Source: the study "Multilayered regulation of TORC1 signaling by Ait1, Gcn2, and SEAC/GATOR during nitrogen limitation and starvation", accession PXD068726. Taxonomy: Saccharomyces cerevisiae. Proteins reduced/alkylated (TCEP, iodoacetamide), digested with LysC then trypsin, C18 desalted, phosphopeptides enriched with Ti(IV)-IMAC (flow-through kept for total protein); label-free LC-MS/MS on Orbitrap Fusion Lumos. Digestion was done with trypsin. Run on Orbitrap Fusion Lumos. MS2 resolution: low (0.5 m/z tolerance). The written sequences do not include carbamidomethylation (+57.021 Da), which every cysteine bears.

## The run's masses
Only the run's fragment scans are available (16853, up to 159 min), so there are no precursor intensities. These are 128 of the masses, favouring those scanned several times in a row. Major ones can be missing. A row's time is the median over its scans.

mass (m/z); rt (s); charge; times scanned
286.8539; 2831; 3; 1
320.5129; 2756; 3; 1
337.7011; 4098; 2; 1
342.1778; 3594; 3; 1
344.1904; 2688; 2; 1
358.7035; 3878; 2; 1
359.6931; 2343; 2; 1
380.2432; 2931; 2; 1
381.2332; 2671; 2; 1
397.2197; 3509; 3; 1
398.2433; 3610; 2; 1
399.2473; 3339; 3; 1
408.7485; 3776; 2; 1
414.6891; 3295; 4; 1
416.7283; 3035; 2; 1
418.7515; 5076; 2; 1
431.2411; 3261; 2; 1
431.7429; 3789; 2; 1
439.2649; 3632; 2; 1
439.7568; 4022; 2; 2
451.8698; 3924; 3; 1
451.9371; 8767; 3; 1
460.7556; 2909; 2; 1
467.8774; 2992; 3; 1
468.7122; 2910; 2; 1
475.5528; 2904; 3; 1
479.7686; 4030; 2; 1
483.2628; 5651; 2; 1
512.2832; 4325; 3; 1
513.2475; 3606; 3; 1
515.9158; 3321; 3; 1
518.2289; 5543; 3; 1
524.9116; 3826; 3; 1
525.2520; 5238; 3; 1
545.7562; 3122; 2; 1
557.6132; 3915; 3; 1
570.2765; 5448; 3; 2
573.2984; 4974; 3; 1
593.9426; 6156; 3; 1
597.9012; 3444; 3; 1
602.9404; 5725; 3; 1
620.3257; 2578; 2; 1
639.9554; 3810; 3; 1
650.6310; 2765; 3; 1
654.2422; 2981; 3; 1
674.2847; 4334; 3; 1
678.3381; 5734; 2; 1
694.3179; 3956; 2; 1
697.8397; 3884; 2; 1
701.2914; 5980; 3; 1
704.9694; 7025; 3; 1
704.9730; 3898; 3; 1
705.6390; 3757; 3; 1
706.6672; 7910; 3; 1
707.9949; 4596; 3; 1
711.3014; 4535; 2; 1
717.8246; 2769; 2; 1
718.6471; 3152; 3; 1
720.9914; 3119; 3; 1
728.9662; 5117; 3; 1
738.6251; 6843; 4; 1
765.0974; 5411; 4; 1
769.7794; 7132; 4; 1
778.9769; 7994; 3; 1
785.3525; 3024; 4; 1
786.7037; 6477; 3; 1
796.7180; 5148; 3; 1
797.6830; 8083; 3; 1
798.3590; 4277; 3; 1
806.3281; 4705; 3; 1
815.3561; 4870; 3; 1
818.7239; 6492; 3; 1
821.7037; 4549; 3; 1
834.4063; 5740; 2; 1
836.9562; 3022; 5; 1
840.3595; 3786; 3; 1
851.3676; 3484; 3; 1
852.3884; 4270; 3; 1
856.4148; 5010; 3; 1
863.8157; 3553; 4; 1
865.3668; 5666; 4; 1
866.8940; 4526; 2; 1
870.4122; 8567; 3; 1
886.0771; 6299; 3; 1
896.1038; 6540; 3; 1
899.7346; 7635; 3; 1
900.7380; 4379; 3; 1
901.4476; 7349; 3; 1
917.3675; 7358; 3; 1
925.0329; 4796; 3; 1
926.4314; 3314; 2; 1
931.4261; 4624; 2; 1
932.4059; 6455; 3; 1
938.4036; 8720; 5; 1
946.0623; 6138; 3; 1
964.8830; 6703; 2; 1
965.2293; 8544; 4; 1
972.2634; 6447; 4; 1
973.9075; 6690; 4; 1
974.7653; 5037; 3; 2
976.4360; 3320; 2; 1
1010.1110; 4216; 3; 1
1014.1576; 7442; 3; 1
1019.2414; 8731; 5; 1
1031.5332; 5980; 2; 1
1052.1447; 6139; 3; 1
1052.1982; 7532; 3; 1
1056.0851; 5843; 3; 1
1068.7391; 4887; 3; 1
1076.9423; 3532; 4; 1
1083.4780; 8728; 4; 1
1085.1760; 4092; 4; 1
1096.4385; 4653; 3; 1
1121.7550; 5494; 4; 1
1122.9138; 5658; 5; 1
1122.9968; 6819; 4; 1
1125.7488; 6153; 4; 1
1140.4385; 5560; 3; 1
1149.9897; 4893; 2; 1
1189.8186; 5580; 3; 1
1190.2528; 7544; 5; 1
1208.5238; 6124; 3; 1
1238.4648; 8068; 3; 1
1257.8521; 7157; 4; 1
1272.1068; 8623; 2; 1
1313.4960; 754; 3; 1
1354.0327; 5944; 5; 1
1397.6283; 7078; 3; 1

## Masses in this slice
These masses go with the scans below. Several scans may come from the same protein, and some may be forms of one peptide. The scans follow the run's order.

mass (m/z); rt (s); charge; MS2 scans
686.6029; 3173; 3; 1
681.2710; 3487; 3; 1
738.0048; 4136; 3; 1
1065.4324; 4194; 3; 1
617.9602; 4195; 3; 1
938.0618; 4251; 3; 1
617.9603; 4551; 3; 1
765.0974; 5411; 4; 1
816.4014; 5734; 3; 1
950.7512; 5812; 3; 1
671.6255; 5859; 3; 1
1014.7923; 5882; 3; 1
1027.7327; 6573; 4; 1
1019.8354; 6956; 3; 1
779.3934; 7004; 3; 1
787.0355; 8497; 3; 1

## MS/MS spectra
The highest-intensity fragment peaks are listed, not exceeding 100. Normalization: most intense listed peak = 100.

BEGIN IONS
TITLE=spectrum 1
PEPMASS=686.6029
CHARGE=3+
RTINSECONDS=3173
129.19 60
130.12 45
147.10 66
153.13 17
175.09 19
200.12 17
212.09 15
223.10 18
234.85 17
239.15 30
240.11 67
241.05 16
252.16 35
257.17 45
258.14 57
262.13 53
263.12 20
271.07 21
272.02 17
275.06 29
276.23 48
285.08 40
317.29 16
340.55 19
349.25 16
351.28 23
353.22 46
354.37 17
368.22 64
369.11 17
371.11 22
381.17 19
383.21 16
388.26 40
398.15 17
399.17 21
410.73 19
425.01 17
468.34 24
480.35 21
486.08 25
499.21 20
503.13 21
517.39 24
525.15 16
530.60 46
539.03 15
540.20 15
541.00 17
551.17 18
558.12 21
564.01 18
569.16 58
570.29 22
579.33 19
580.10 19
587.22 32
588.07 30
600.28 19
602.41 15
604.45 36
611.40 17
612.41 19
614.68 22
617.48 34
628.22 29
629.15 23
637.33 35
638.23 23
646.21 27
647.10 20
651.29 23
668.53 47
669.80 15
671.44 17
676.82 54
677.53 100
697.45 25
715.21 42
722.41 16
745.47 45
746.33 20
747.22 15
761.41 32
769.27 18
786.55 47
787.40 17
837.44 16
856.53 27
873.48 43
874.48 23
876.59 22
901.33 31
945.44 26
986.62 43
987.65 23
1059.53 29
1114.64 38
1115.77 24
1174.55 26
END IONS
What each peak is:
  147.10 y1
  275.06 y2
  388.26 y3
  517.39 y4
  646.21 y5
  761.41 y6
  579.33 y9++
  252.16 b2
  399.17 b3
  200.12 b3++
  486.08 b4
  587.22 b5
  715.21 b6
  901.33 b8
  129.19 y1-H2O
  257.17 y2-H2O
  945.44 y8-H3PO4
  569.16 b5-H2O
  769.27 b7-NH3
  600.28 b11-H3PO4++
  722.41 b13-H3PO4++
  381.17 b3-H2O or y6++
  499.21 y4-H2O or b9-H2O++
  570.29 b5-H2O isotope
Suggested sequence: HNM(+15.99)STQADNS(+79.97)DDEELQK 99%

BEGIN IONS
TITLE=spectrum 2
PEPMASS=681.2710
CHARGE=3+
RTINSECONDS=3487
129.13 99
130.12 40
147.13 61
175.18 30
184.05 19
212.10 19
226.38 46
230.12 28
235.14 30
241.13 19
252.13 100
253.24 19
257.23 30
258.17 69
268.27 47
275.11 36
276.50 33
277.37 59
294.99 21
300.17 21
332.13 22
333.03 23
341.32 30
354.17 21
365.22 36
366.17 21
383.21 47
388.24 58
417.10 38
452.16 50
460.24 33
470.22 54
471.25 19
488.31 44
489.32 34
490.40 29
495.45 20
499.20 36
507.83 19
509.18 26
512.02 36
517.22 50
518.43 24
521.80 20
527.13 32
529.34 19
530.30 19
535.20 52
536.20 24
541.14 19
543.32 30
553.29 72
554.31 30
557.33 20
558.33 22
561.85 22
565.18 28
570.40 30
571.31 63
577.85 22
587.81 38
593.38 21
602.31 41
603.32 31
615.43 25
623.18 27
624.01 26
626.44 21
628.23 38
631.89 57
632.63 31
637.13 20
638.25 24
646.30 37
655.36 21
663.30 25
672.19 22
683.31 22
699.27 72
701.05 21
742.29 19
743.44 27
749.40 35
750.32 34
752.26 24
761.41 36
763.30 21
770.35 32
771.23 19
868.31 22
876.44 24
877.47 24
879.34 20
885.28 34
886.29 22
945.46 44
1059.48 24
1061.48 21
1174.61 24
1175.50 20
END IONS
Relative to scan 1, the neutral mass is about 16.00 Da lighter. Recurring here: scan 1's b2, y1, y2, y3, y4, y5 and y6. Shifted by that mass: that scan's b3 to 383.21, b4 to 470.22, b5 to 571.31, b6 to 699.27, b8 to 885.28.
What each peak is:
  147.13 y1
  275.11 y2
  388.24 y3
  517.22 y4
  646.30 y5
  761.41 y6
  876.44 y7
  672.19 y11++
  252.13 b2
  383.21 b3
  470.22 b4
  571.31 b5
  699.27 b6
  770.35 b7
  885.28 b8
  763.30 b13++
  129.13 y1-H2O
  257.23 y2-H2O
  1059.48 y9-H3PO4
  530.30 y9-H3PO4++
  452.16 b4-H2O
  471.25 b4 isotope
  771.23 b7 isotope
  886.29 b8 isotope
Suggested sequence: HNMSTQADNS(+79.97)DDEELQK 99%

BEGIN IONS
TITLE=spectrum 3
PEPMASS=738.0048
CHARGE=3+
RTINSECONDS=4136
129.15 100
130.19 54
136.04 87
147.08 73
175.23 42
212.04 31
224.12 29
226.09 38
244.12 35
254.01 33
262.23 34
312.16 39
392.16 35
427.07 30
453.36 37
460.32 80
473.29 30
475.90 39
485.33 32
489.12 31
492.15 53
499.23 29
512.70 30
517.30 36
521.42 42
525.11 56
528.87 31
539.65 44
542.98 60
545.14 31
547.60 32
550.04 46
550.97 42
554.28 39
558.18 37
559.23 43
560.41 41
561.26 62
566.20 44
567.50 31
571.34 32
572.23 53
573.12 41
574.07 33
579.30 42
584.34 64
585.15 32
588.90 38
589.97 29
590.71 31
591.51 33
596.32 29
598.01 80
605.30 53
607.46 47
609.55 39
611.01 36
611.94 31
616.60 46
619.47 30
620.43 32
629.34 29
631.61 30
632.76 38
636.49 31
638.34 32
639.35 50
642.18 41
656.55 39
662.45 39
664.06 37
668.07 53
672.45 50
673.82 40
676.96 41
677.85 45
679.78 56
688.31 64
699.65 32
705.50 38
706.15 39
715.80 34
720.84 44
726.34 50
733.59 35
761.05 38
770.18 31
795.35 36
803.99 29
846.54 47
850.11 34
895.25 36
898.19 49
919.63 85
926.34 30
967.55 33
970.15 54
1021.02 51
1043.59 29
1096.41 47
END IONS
What each peak is:
  147.08 y1
  262.23 y2
  460.32 y4
  561.26 y5
  559.23 y10++
  919.63 y16++
  970.15 y17++
  1096.41 b10
  136.04 imm(Y)
Suggested sequence: GDTTTYDRGEFHGVDTPTDK 99%

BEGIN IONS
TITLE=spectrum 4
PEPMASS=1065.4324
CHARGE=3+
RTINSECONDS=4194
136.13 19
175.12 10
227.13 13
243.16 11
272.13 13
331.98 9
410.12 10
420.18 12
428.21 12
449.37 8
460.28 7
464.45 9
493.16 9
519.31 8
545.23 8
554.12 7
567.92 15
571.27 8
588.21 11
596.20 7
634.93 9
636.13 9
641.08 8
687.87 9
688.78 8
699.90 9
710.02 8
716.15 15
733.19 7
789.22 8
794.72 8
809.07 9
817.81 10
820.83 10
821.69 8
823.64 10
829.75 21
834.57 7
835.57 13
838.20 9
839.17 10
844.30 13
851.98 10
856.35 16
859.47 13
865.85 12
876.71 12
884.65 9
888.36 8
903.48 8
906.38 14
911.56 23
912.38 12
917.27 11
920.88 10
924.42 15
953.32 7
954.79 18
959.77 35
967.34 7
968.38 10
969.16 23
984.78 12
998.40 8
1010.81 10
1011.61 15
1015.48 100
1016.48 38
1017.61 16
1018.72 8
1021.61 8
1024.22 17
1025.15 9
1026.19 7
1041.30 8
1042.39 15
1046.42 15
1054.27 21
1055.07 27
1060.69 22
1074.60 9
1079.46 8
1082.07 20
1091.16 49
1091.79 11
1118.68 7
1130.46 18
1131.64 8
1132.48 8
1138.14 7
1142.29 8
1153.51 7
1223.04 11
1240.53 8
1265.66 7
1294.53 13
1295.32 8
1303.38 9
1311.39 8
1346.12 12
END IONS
What each peak is:
  175.12 y1
  460.28 y4
  588.21 y5
  844.30 y7
  1015.48 y9
  1130.46 y10
  1021.61 y17++
  1153.51 b10
  969.16 b16++
  998.40 y9-NH3
  794.72 b14-H3PO4++
  959.77 b16-H2O++
  1041.30 b18-H3PO4++
  272.13 b3-H3PO4 or y2-NH3
  571.27 b6-H3PO4 or y5-NH3
  136.13 imm(Y)
  1016.48 y9 isotope
  1131.64 y10 isotope
Suggested sequence: S(+79.97)DSNQGNNQQNYQQYSQN(+0.98)GNQQQGNNR 60% / S(+79.97)DSNQGNNQQNYQQYSQNGN(+0.98)QQQGNNR 30%

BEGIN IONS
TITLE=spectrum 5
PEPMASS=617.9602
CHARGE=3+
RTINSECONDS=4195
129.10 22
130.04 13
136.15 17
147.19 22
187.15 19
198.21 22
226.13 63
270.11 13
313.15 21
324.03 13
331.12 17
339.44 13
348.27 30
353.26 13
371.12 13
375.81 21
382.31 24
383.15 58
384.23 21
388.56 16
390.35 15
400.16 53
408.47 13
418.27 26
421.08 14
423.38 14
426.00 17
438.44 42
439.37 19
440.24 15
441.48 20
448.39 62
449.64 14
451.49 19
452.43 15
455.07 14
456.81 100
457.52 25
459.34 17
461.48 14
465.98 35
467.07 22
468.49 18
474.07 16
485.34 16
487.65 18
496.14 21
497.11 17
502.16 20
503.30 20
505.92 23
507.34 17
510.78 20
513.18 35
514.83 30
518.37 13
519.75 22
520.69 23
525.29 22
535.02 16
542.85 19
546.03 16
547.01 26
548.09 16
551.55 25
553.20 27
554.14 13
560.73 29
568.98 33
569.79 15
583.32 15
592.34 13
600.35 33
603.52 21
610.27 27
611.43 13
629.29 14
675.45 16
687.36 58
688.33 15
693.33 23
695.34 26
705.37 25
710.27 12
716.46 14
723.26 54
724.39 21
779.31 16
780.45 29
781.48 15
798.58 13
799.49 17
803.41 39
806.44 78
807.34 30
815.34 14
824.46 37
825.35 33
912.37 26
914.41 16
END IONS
What each peak is:
  147.19 y1
  629.29 y5
  803.41 y7
  514.83 y9++
  553.20 b6
  610.27 b7
  723.26 b8
  824.46 b9
  461.48 b10++
  568.98 b12++
  331.12 y3-H3PO4
  525.29 b11++ or a6
  705.37 y7-H3PO4 or b8-H2O
  611.43 b7 isotope
  724.39 b8 isotope
Suggested sequence: IGGTHSGLTPQSSISS(+79.97)DK 65% / IGGTHSGLTPQSSIS(+79.97)SDK 30%
These differ only in where the modification sits.

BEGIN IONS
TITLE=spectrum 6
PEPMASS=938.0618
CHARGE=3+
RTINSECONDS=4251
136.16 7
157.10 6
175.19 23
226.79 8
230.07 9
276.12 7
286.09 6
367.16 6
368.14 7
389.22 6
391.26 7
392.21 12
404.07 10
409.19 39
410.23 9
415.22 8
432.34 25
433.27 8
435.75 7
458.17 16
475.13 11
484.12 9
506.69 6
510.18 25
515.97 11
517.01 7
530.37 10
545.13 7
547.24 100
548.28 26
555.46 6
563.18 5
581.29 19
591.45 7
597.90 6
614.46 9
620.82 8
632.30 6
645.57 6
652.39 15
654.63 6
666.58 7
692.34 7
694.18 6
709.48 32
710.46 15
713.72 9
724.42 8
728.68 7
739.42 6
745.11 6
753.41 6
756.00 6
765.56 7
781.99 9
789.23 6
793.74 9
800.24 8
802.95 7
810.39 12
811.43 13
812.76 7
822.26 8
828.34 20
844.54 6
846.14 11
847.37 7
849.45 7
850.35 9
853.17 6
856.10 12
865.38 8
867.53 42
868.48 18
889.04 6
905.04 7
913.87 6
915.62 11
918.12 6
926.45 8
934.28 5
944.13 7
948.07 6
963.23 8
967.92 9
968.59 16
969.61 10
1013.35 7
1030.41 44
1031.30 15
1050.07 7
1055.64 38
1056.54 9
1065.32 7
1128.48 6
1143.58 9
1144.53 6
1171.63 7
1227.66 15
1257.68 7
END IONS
What each peak is:
  175.19 y1
  409.19 y3
  581.29 y5
  652.39 y6
  709.48 y7
  810.39 y8
  867.53 y9
  968.59 y10
  1055.64 y11
  1227.66 y13
  614.46 y13++
  944.13 y19++
  432.34 b3
  547.24 b4
  811.43 b6
  926.45 b7
  1013.35 b8
  1128.48 b9
  391.26 y3-H2O
  392.21 y3-NH3
  530.37 b4-NH3
  828.34 b7-H3PO4
  458.17 b8-H3PO4++
  1030.41 b9-H3PO4
  515.97 b9-H3PO4++
  1143.58 b10-H3PO4
  1257.68 b11-H3PO4
  410.23 y3 isotope
  433.27 b3 isotope
  548.28 b4 isotope
  710.46 y7 isotope
  868.48 y9 isotope
  969.61 y10 isotope
  1031.30 b9-H3PO4 isotope
  1056.54 y11 isotope
  1144.53 b10-H3PO4 isotope
Suggested sequence: RFQDPS(+79.97)DSDLNDDGDSTGTGAATPHR 75% / RFQDPSDS(+79.97)DLNDDGDSTGTGAATPHR 20%
These differ only in where the modification sits.

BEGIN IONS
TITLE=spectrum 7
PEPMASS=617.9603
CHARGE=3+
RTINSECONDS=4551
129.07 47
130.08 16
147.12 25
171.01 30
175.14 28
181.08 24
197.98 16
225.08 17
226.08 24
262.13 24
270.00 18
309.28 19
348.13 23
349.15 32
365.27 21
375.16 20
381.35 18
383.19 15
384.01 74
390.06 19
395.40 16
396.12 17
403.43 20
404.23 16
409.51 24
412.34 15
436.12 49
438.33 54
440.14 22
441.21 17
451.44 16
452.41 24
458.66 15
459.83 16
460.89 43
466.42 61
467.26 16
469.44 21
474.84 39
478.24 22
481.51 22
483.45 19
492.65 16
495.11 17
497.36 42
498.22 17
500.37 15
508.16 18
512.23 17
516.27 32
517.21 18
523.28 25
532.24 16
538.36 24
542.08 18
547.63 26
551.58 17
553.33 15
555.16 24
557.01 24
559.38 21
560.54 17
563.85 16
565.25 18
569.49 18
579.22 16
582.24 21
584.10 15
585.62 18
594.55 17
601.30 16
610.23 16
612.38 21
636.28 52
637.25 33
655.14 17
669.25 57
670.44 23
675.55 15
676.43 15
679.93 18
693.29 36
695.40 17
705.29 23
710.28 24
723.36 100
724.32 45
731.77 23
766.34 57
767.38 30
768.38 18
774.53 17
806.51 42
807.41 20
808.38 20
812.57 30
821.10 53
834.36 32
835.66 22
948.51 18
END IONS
What each peak is:
  147.12 y1
  262.13 y2
  349.15 y3
  436.12 y4
  636.28 y6
  948.51 y9
  474.84 y9++
  171.01 b2
  553.33 b6
  610.23 b7
  129.07 y1-H2O
  532.24 y5-NH3
  821.10 y17-H3PO4++
  516.27 b11-H3PO4++ or y10-H3PO4++
  565.25 y10++ or b11++
  705.29 y7-H2O or b8-H2O
  723.36 y7 or b8
  585.62 p-H3PO4+++
Suggested sequence: IGGTHSGLT(+79.97)PQSSISSDK 95%

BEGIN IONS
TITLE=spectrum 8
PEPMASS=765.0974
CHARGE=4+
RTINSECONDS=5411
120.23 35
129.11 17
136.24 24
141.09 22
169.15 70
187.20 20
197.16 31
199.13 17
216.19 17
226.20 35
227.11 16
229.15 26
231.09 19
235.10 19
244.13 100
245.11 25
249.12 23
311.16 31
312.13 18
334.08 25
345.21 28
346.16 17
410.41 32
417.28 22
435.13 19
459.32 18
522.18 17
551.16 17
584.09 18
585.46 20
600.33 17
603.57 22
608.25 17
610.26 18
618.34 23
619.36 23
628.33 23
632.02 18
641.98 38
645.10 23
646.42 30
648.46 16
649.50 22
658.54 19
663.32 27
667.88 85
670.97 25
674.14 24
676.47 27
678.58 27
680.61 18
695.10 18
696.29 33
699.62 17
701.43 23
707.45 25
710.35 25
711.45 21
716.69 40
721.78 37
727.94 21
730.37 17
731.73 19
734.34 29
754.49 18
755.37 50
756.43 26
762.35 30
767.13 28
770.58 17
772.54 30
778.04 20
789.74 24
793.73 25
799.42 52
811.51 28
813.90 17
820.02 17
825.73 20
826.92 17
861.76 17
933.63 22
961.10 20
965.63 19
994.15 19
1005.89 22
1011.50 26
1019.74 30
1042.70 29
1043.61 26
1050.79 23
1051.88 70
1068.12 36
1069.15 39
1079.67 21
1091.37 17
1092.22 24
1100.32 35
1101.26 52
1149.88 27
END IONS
What each peak is:
  244.13 y2
  345.21 y3
  755.37 y7
  641.98 y11++
  811.51 y14++
  1100.32 y19++
  334.08 b3
  435.13 b4
  663.32 b6
  820.02 b15++
  1068.12 b19++
  226.20 y2-H2O
  762.35 b14++ or y14-H3PO4++
  120.23 imm(F)
  756.43 y7 isotope
Suggested sequence: ADFTNNPVNGYNESDHGRM(+15.99)S(+79.97)PVLTTPK 75% / ADFTNNPVNGYNES(+79.97)DHGRM(+15.99)SPVLTTPK 25%
These differ only in where the modification sits.

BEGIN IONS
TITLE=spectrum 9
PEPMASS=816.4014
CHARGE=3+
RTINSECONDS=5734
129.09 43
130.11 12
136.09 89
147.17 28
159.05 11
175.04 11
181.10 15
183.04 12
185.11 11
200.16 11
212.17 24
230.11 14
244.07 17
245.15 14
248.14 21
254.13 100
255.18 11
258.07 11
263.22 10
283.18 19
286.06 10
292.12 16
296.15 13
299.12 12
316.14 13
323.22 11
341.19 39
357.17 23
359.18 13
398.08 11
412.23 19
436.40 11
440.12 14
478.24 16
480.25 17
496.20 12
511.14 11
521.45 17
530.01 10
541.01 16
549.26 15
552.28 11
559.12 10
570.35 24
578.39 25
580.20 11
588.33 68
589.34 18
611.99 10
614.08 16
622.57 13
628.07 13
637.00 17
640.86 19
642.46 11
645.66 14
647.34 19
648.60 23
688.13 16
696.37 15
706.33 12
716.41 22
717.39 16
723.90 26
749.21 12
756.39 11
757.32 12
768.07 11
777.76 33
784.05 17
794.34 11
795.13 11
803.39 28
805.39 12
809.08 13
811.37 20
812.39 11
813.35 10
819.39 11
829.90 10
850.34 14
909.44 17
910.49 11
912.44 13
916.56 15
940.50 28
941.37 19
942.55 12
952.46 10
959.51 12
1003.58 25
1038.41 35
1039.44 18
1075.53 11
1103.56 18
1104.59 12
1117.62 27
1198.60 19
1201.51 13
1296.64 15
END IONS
What each peak is:
  147.17 y1
  248.14 y2
  588.33 y5
  716.41 y6
  916.56 y8
  1003.58 y9
  1117.62 y10
  254.13 b2
  647.34 b5
  794.34 b6
  909.44 b7
  1038.41 b8
  1201.51 b9
  230.11 y2-H2O
  323.22 b3-H3PO4
  940.50 b8-H3PO4
  1103.56 b9-H3PO4
  129.09 a1 or y1-H2O
  359.18 y3-H2O or y6++
  136.09 imm(Y)
  589.34 y5 isotope
  910.49 b7 isotope
  941.37 b8-H3PO4 isotope
  1039.44 b8 isotope
  1104.59 b9-H3PO4 isotope
Suggested sequence: RPS(+79.97)LLFDEYQNSVTKPNETK picked at isotope +1 99%

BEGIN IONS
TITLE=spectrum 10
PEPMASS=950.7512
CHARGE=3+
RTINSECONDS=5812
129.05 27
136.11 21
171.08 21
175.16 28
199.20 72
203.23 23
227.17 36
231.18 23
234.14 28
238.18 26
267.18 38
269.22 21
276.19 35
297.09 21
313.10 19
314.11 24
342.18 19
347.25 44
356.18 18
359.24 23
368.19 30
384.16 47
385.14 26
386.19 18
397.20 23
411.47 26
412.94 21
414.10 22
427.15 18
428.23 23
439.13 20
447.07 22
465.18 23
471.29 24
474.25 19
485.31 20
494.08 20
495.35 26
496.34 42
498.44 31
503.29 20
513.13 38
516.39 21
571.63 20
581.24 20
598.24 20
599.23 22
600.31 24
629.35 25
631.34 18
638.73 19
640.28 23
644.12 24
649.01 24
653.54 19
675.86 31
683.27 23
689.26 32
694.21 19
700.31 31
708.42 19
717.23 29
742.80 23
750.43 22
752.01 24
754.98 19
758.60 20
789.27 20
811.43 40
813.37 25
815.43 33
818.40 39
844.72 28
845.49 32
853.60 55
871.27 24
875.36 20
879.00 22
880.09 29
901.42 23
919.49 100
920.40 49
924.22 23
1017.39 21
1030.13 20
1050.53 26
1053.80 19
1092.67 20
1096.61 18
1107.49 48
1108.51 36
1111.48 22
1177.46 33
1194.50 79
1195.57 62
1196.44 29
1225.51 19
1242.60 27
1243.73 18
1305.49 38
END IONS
What each peak is:
  175.16 y1
  276.19 y2
  347.25 y3
  689.26 y5
  818.40 y6
  919.49 y7
  1050.53 y8
  1107.49 y9
  1194.50 y10
  853.60 y15++
  1111.48 y20++
  227.17 b2
  342.18 b3
  471.29 b4
  629.35 b6
  700.31 b7
  815.43 b8
  1242.60 b12
  1177.46 y10-NH3
  1225.51 b12-NH3
  199.20 a2
  920.40 y7 isotope
  1108.51 y9 isotope
  1195.57 y10 isotope
  1243.73 b12 isotope
Suggested sequence: IIDESAADNSEPTGQQSGMTEY(+79.97)VATR 98%

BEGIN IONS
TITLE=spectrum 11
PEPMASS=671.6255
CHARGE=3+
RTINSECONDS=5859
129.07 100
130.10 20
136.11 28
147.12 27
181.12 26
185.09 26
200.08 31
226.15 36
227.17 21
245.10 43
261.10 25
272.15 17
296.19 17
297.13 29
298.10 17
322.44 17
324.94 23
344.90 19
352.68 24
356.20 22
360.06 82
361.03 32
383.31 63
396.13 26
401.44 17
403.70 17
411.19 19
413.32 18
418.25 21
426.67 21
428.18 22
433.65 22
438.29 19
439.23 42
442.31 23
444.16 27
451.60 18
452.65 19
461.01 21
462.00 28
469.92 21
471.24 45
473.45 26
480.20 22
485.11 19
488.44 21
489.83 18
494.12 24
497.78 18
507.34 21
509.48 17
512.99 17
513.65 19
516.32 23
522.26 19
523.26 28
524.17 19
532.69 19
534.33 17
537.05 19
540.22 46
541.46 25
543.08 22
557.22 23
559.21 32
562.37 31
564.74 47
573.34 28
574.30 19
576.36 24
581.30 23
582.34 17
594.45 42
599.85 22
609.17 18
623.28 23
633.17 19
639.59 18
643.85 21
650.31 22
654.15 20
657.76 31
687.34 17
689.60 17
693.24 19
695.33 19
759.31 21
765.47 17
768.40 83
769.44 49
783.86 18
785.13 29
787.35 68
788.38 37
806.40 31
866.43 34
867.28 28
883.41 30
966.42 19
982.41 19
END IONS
What each peak is:
  147.12 y1
  261.10 y2
  471.24 y4
  866.43 y7
  564.74 y9++
  200.08 b2
  444.16 b4
  559.21 b5
  787.35 b7
  516.32 b9++
  129.07 y1-H2O
  356.20 y3-H2O
  540.22 y5-H3PO4
  768.40 y7-H3PO4
  297.13 b3-H2O
  433.65 y7++ or b8-H2O++
  769.44 y7-H3PO4 isotope
  788.38 b7 isotope
Suggested sequence: AKDEDIDPM(+15.99)DPMS(+79.97)PLNK picked at isotope +1 99%

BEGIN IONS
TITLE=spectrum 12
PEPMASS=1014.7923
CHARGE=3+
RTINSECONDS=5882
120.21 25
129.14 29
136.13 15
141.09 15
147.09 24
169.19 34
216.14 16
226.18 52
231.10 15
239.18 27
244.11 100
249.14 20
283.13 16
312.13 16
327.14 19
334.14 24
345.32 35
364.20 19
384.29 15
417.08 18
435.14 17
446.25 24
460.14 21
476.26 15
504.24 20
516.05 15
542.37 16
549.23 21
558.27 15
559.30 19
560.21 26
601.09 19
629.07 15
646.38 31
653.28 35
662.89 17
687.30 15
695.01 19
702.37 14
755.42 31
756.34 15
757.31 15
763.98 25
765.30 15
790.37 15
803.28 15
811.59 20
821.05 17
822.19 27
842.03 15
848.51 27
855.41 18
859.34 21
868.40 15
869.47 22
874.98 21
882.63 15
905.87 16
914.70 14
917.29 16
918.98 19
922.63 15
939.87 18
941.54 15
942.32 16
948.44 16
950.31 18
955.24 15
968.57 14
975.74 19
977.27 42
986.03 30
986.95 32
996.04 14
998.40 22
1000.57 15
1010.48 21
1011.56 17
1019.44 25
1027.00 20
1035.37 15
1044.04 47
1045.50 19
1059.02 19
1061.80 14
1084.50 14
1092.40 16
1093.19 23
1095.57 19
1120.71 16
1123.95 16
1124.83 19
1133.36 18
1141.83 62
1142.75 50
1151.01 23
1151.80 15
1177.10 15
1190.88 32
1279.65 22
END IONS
What each peak is:
  147.09 y1
  244.11 y2
  345.32 y3
  446.25 y4
  559.30 y5
  755.42 y7
  868.40 y15++
  1190.88 y21++
  334.14 b3
  435.14 b4
  549.23 b5
  859.34 b8
  226.18 y2-H2O
  327.14 y3-H2O
  811.59 b15-H3PO4++
  1095.57 b20-H3PO4++
  803.28 y14++ or b14++
  1035.37 b18++ or y18++
  1141.83 y20++ or y21-H3PO4++
  120.21 imm(F)
  136.13 imm(Y)
  756.34 y7 isotope
Suggested sequence: ADFTNNPVN(+0.98)GYNES(+79.97)DHGRMSPVLTTPK 55% / ADFTNNPVNGYNESDHGRMS(+79.97)PVLTTPK picked at isotope +1 25% / ADFTNNPVNGYN(+0.98)ES(+79.97)DHGRMSPVLTTPK 5%

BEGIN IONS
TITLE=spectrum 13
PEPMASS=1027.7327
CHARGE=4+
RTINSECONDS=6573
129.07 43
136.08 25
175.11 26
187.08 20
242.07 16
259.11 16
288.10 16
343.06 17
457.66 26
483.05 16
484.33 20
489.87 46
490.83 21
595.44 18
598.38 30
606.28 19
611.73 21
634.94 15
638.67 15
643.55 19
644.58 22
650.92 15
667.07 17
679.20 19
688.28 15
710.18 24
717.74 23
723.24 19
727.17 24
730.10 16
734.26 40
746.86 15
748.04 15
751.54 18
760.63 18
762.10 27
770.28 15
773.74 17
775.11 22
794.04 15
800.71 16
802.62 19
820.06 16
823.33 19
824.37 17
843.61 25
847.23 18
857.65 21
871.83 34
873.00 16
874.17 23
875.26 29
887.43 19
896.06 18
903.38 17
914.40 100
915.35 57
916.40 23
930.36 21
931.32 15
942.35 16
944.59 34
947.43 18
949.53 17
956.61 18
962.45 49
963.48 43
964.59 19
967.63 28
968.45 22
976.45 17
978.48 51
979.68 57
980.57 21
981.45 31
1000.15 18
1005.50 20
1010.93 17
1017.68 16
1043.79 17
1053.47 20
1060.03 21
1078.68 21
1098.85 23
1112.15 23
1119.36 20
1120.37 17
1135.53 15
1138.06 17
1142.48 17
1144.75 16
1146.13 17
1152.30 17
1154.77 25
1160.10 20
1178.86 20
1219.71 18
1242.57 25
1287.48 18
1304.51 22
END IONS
What each peak is:
  598.38 y5
  1160.10 y19++
  875.26 b7
  962.45 b8
  1287.48 b11
  914.40 b24+++
  129.07 y1-H2O
  242.07 b2 or y2-H2O
  727.17 y6 or y12++
Suggested sequence: KLLEEFDSPIDNGNESDVQTEHRSES(+79.97)EVDEPLQLK picked at isotope +1 20% / KLLEEFDSPIDNGNESDVQTEHRS(+79.97)ESEVDEPLQLK picked at isotope +1 15% / KLLEEFDSPIDNGNESDVQT(+79.97)EHRSESEVDEPLQLK picked at isotope +1 10% / KLLEEFDSPIDNGNES(+79.97)DVQTEHRSESEVDEPLQLK picked at isotope +1 5%
These differ only in where the modification sits.

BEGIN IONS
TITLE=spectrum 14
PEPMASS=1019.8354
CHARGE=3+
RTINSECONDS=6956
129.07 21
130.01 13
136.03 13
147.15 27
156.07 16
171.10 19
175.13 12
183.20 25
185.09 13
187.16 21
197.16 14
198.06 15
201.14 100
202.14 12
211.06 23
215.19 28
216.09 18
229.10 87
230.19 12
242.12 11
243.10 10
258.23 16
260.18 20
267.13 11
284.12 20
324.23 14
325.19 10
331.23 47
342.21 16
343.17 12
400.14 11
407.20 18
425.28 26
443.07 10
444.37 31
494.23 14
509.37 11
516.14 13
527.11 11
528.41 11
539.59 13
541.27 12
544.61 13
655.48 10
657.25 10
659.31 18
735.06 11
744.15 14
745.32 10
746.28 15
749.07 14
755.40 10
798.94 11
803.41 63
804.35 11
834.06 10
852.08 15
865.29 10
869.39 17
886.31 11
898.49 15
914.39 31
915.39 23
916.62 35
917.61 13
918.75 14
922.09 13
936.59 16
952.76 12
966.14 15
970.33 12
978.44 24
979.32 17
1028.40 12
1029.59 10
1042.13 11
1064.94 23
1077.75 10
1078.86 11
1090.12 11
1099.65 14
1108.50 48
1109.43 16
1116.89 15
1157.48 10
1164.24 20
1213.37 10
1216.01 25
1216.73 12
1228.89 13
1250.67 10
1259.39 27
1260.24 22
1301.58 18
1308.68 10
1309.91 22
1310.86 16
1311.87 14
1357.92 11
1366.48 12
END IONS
What each peak is:
  147.15 y1
  260.18 y2
  331.23 y3
  444.37 y4
  659.31 y6
  803.41 y8
  916.62 y9
  1029.59 y10
  914.39 y16++
  229.10 b2
  342.21 b3
  129.07 y1-H2O
  1099.65 y11-NH3
  1108.50 y21-H3PO4++
  211.06 b2-H2O
  324.23 b3-H2O
  425.28 b4-H2O
  966.14 b18-H3PO4++
  201.14 a2
  804.35 y8 isotope
  917.61 y9 isotope
Suggested sequence: EVLTSSQSGDNLRT(+79.97)DEESIIGSSQIALK 60% / EVLTSSQSGDNLRTDEES(+79.97)IIGSSQIALK 25% / EVLTSSQS(+79.97)GDNLRTDEESIIGSSQIALK 10%
These differ only in where the modification sits.

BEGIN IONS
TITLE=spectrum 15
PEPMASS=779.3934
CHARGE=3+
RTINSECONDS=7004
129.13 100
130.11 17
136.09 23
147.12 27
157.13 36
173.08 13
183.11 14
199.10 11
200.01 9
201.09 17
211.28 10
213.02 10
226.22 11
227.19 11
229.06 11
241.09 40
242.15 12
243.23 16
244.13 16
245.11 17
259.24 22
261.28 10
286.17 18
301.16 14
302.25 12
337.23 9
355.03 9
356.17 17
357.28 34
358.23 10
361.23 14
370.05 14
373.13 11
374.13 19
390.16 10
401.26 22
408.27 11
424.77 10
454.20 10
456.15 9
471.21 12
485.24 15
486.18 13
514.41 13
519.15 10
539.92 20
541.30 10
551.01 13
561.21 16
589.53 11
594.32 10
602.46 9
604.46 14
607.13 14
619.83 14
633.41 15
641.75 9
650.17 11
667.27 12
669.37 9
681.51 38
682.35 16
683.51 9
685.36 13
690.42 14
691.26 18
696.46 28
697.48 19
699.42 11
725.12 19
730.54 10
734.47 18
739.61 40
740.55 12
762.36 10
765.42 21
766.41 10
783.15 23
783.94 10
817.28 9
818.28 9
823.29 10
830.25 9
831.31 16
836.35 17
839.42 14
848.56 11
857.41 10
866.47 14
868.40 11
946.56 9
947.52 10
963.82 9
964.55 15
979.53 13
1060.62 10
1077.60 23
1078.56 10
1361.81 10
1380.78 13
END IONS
What each peak is:
  147.12 y1
  357.28 y3
  471.21 y4
  696.46 y6
  964.55 y8
  1077.60 y9
  1380.78 y12
  739.61 y13++
  783.15 y14++
  839.42 y15++
  157.13 b2
  286.17 b3
  243.23 y2-NH3
  765.42 y7-H3PO4
  866.47 y8-H3PO4
  947.52 y8-NH3
  979.53 y9-H3PO4
  129.13 a2 or y1-H2O
  358.23 y3 isotope
  766.41 y7-H3PO4 isotope
  1078.56 y9 isotope
Suggested sequence: GVEEEDISPGFVLTS(+79.97)PKNPIK 95%

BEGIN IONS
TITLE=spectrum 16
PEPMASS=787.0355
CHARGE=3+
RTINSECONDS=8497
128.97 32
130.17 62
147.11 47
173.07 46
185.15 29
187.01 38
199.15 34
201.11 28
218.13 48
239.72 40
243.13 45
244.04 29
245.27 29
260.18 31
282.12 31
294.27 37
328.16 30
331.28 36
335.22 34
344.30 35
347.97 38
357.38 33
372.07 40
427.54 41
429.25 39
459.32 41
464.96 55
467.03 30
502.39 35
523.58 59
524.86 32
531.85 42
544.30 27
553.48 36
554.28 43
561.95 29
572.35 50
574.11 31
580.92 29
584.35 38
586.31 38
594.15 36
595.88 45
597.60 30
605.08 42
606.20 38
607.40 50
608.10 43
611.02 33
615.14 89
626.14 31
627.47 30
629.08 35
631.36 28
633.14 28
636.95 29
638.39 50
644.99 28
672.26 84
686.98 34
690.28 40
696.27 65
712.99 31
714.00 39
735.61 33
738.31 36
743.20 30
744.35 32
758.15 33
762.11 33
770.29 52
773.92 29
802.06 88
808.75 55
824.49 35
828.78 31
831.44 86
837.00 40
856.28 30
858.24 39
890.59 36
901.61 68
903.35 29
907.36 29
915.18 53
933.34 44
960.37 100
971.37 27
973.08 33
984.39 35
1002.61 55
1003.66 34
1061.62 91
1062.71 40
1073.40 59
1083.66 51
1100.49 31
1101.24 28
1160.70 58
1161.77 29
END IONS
What each peak is:
  147.11 y1
  260.18 y2
  502.39 y4
  744.35 y6
  831.44 y7
  960.37 y8
  1061.62 y9
  1160.70 y10
  580.92 y10++
  201.11 b2
  626.14 b5
  856.28 b7
  971.37 b8
  1100.49 b9
  173.07 a2
  1062.71 y9 isotope
  1161.77 y10 isotope
Suggested sequence: VTES(+79.97)ETEDEVVTESELELIK 70% / VTESET(+79.97)EDEVVTESELELIK 25%
These differ only in where the modification sits.

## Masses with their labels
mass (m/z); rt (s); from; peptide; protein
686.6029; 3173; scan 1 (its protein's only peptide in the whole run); HNM(+15.99)STQADNS(+79.97)DDEELQK; HSE1 (rests on one peptide)
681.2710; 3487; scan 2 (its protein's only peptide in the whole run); HNMSTQADNS(+79.97)DDEELQK; HSE1 (rests on one peptide)
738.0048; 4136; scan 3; GDTTTYDRGEFHGVDTPTDK; CRH1
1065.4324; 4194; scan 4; S(+79.97)DSNQGNNQQNYQQYSQN(+0.98)GNQQQGNNR (uncertain); SUP35
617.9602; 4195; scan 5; IGGTHSGLTPQSSISS(+79.97)DK (site uncertain); YMR196W
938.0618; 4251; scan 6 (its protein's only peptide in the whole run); RFQDPS(+79.97)DSDLNDDGDSTGTGAATPHR (site uncertain); YJL070C (rests on one peptide)
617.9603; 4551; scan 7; IGGTHSGLT(+79.97)PQSSISSDK; YMR196W
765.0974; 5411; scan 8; ADFTNNPVNGYNESDHGRM(+15.99)S(+79.97)PVLTTPK (site uncertain); MOB1
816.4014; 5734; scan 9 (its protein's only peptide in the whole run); RPS(+79.97)LLFDEYQNSVTKPNETK picked at isotope +1; YJL070C (rests on one peptide)
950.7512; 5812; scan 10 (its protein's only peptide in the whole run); IIDESAADNSEPTGQQSGMTEY(+79.97)VATR; FUS3 (rests on one peptide)
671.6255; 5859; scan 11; AKDEDIDPM(+15.99)DPMS(+79.97)PLNK picked at isotope +1; YMR196W
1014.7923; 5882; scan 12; ADFTNNPVN(+0.98)GYNES(+79.97)DHGRMSPVLTTPK (modification uncertain); MOB1
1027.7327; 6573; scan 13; KLLEEFDSPIDNGNESDVQTEHRSES(+79.97)EVDEPLQLK picked at isotope +1 (only a guess); BPT1, if the peptide is right
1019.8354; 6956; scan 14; EVLTSSQSGDNLRT(+79.97)DEESIIGSSQIALK (site uncertain); BPT1
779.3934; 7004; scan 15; GVEEEDISPGFVLTS(+79.97)PKNPIK; SUP35
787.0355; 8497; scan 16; VTES(+79.97)ETEDEVVTESELELIK (site uncertain); BPT1

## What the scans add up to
- Scans 4 and 15: 2 peptides of Eukaryotic peptide chain release factor GTP-binding subunit (SUP35, P05453). These scans cover residues 2-28 and 557-577 of its 685 residues.
- Scans 5, 7 and 11: 2 peptides of Uncharacterized protein YMR196W (YMR196W, Q04336). These scans cover residues 1005-1022 and 1069-1085 of its 1088 residues.
- Scans 6 and 9: 2 peptides of Inactive deaminase YJL070C (YJL070C, P40361). These scans cover residues 7-26 and 173-198 of its 888 residues.
- Scans 14 and 16: 2 peptides of Bile pigment transporter 1 (BPT1, P14772). These scans cover residues 628-655 and 905-924 of its 1559 residues. Scan 13 may belong here too.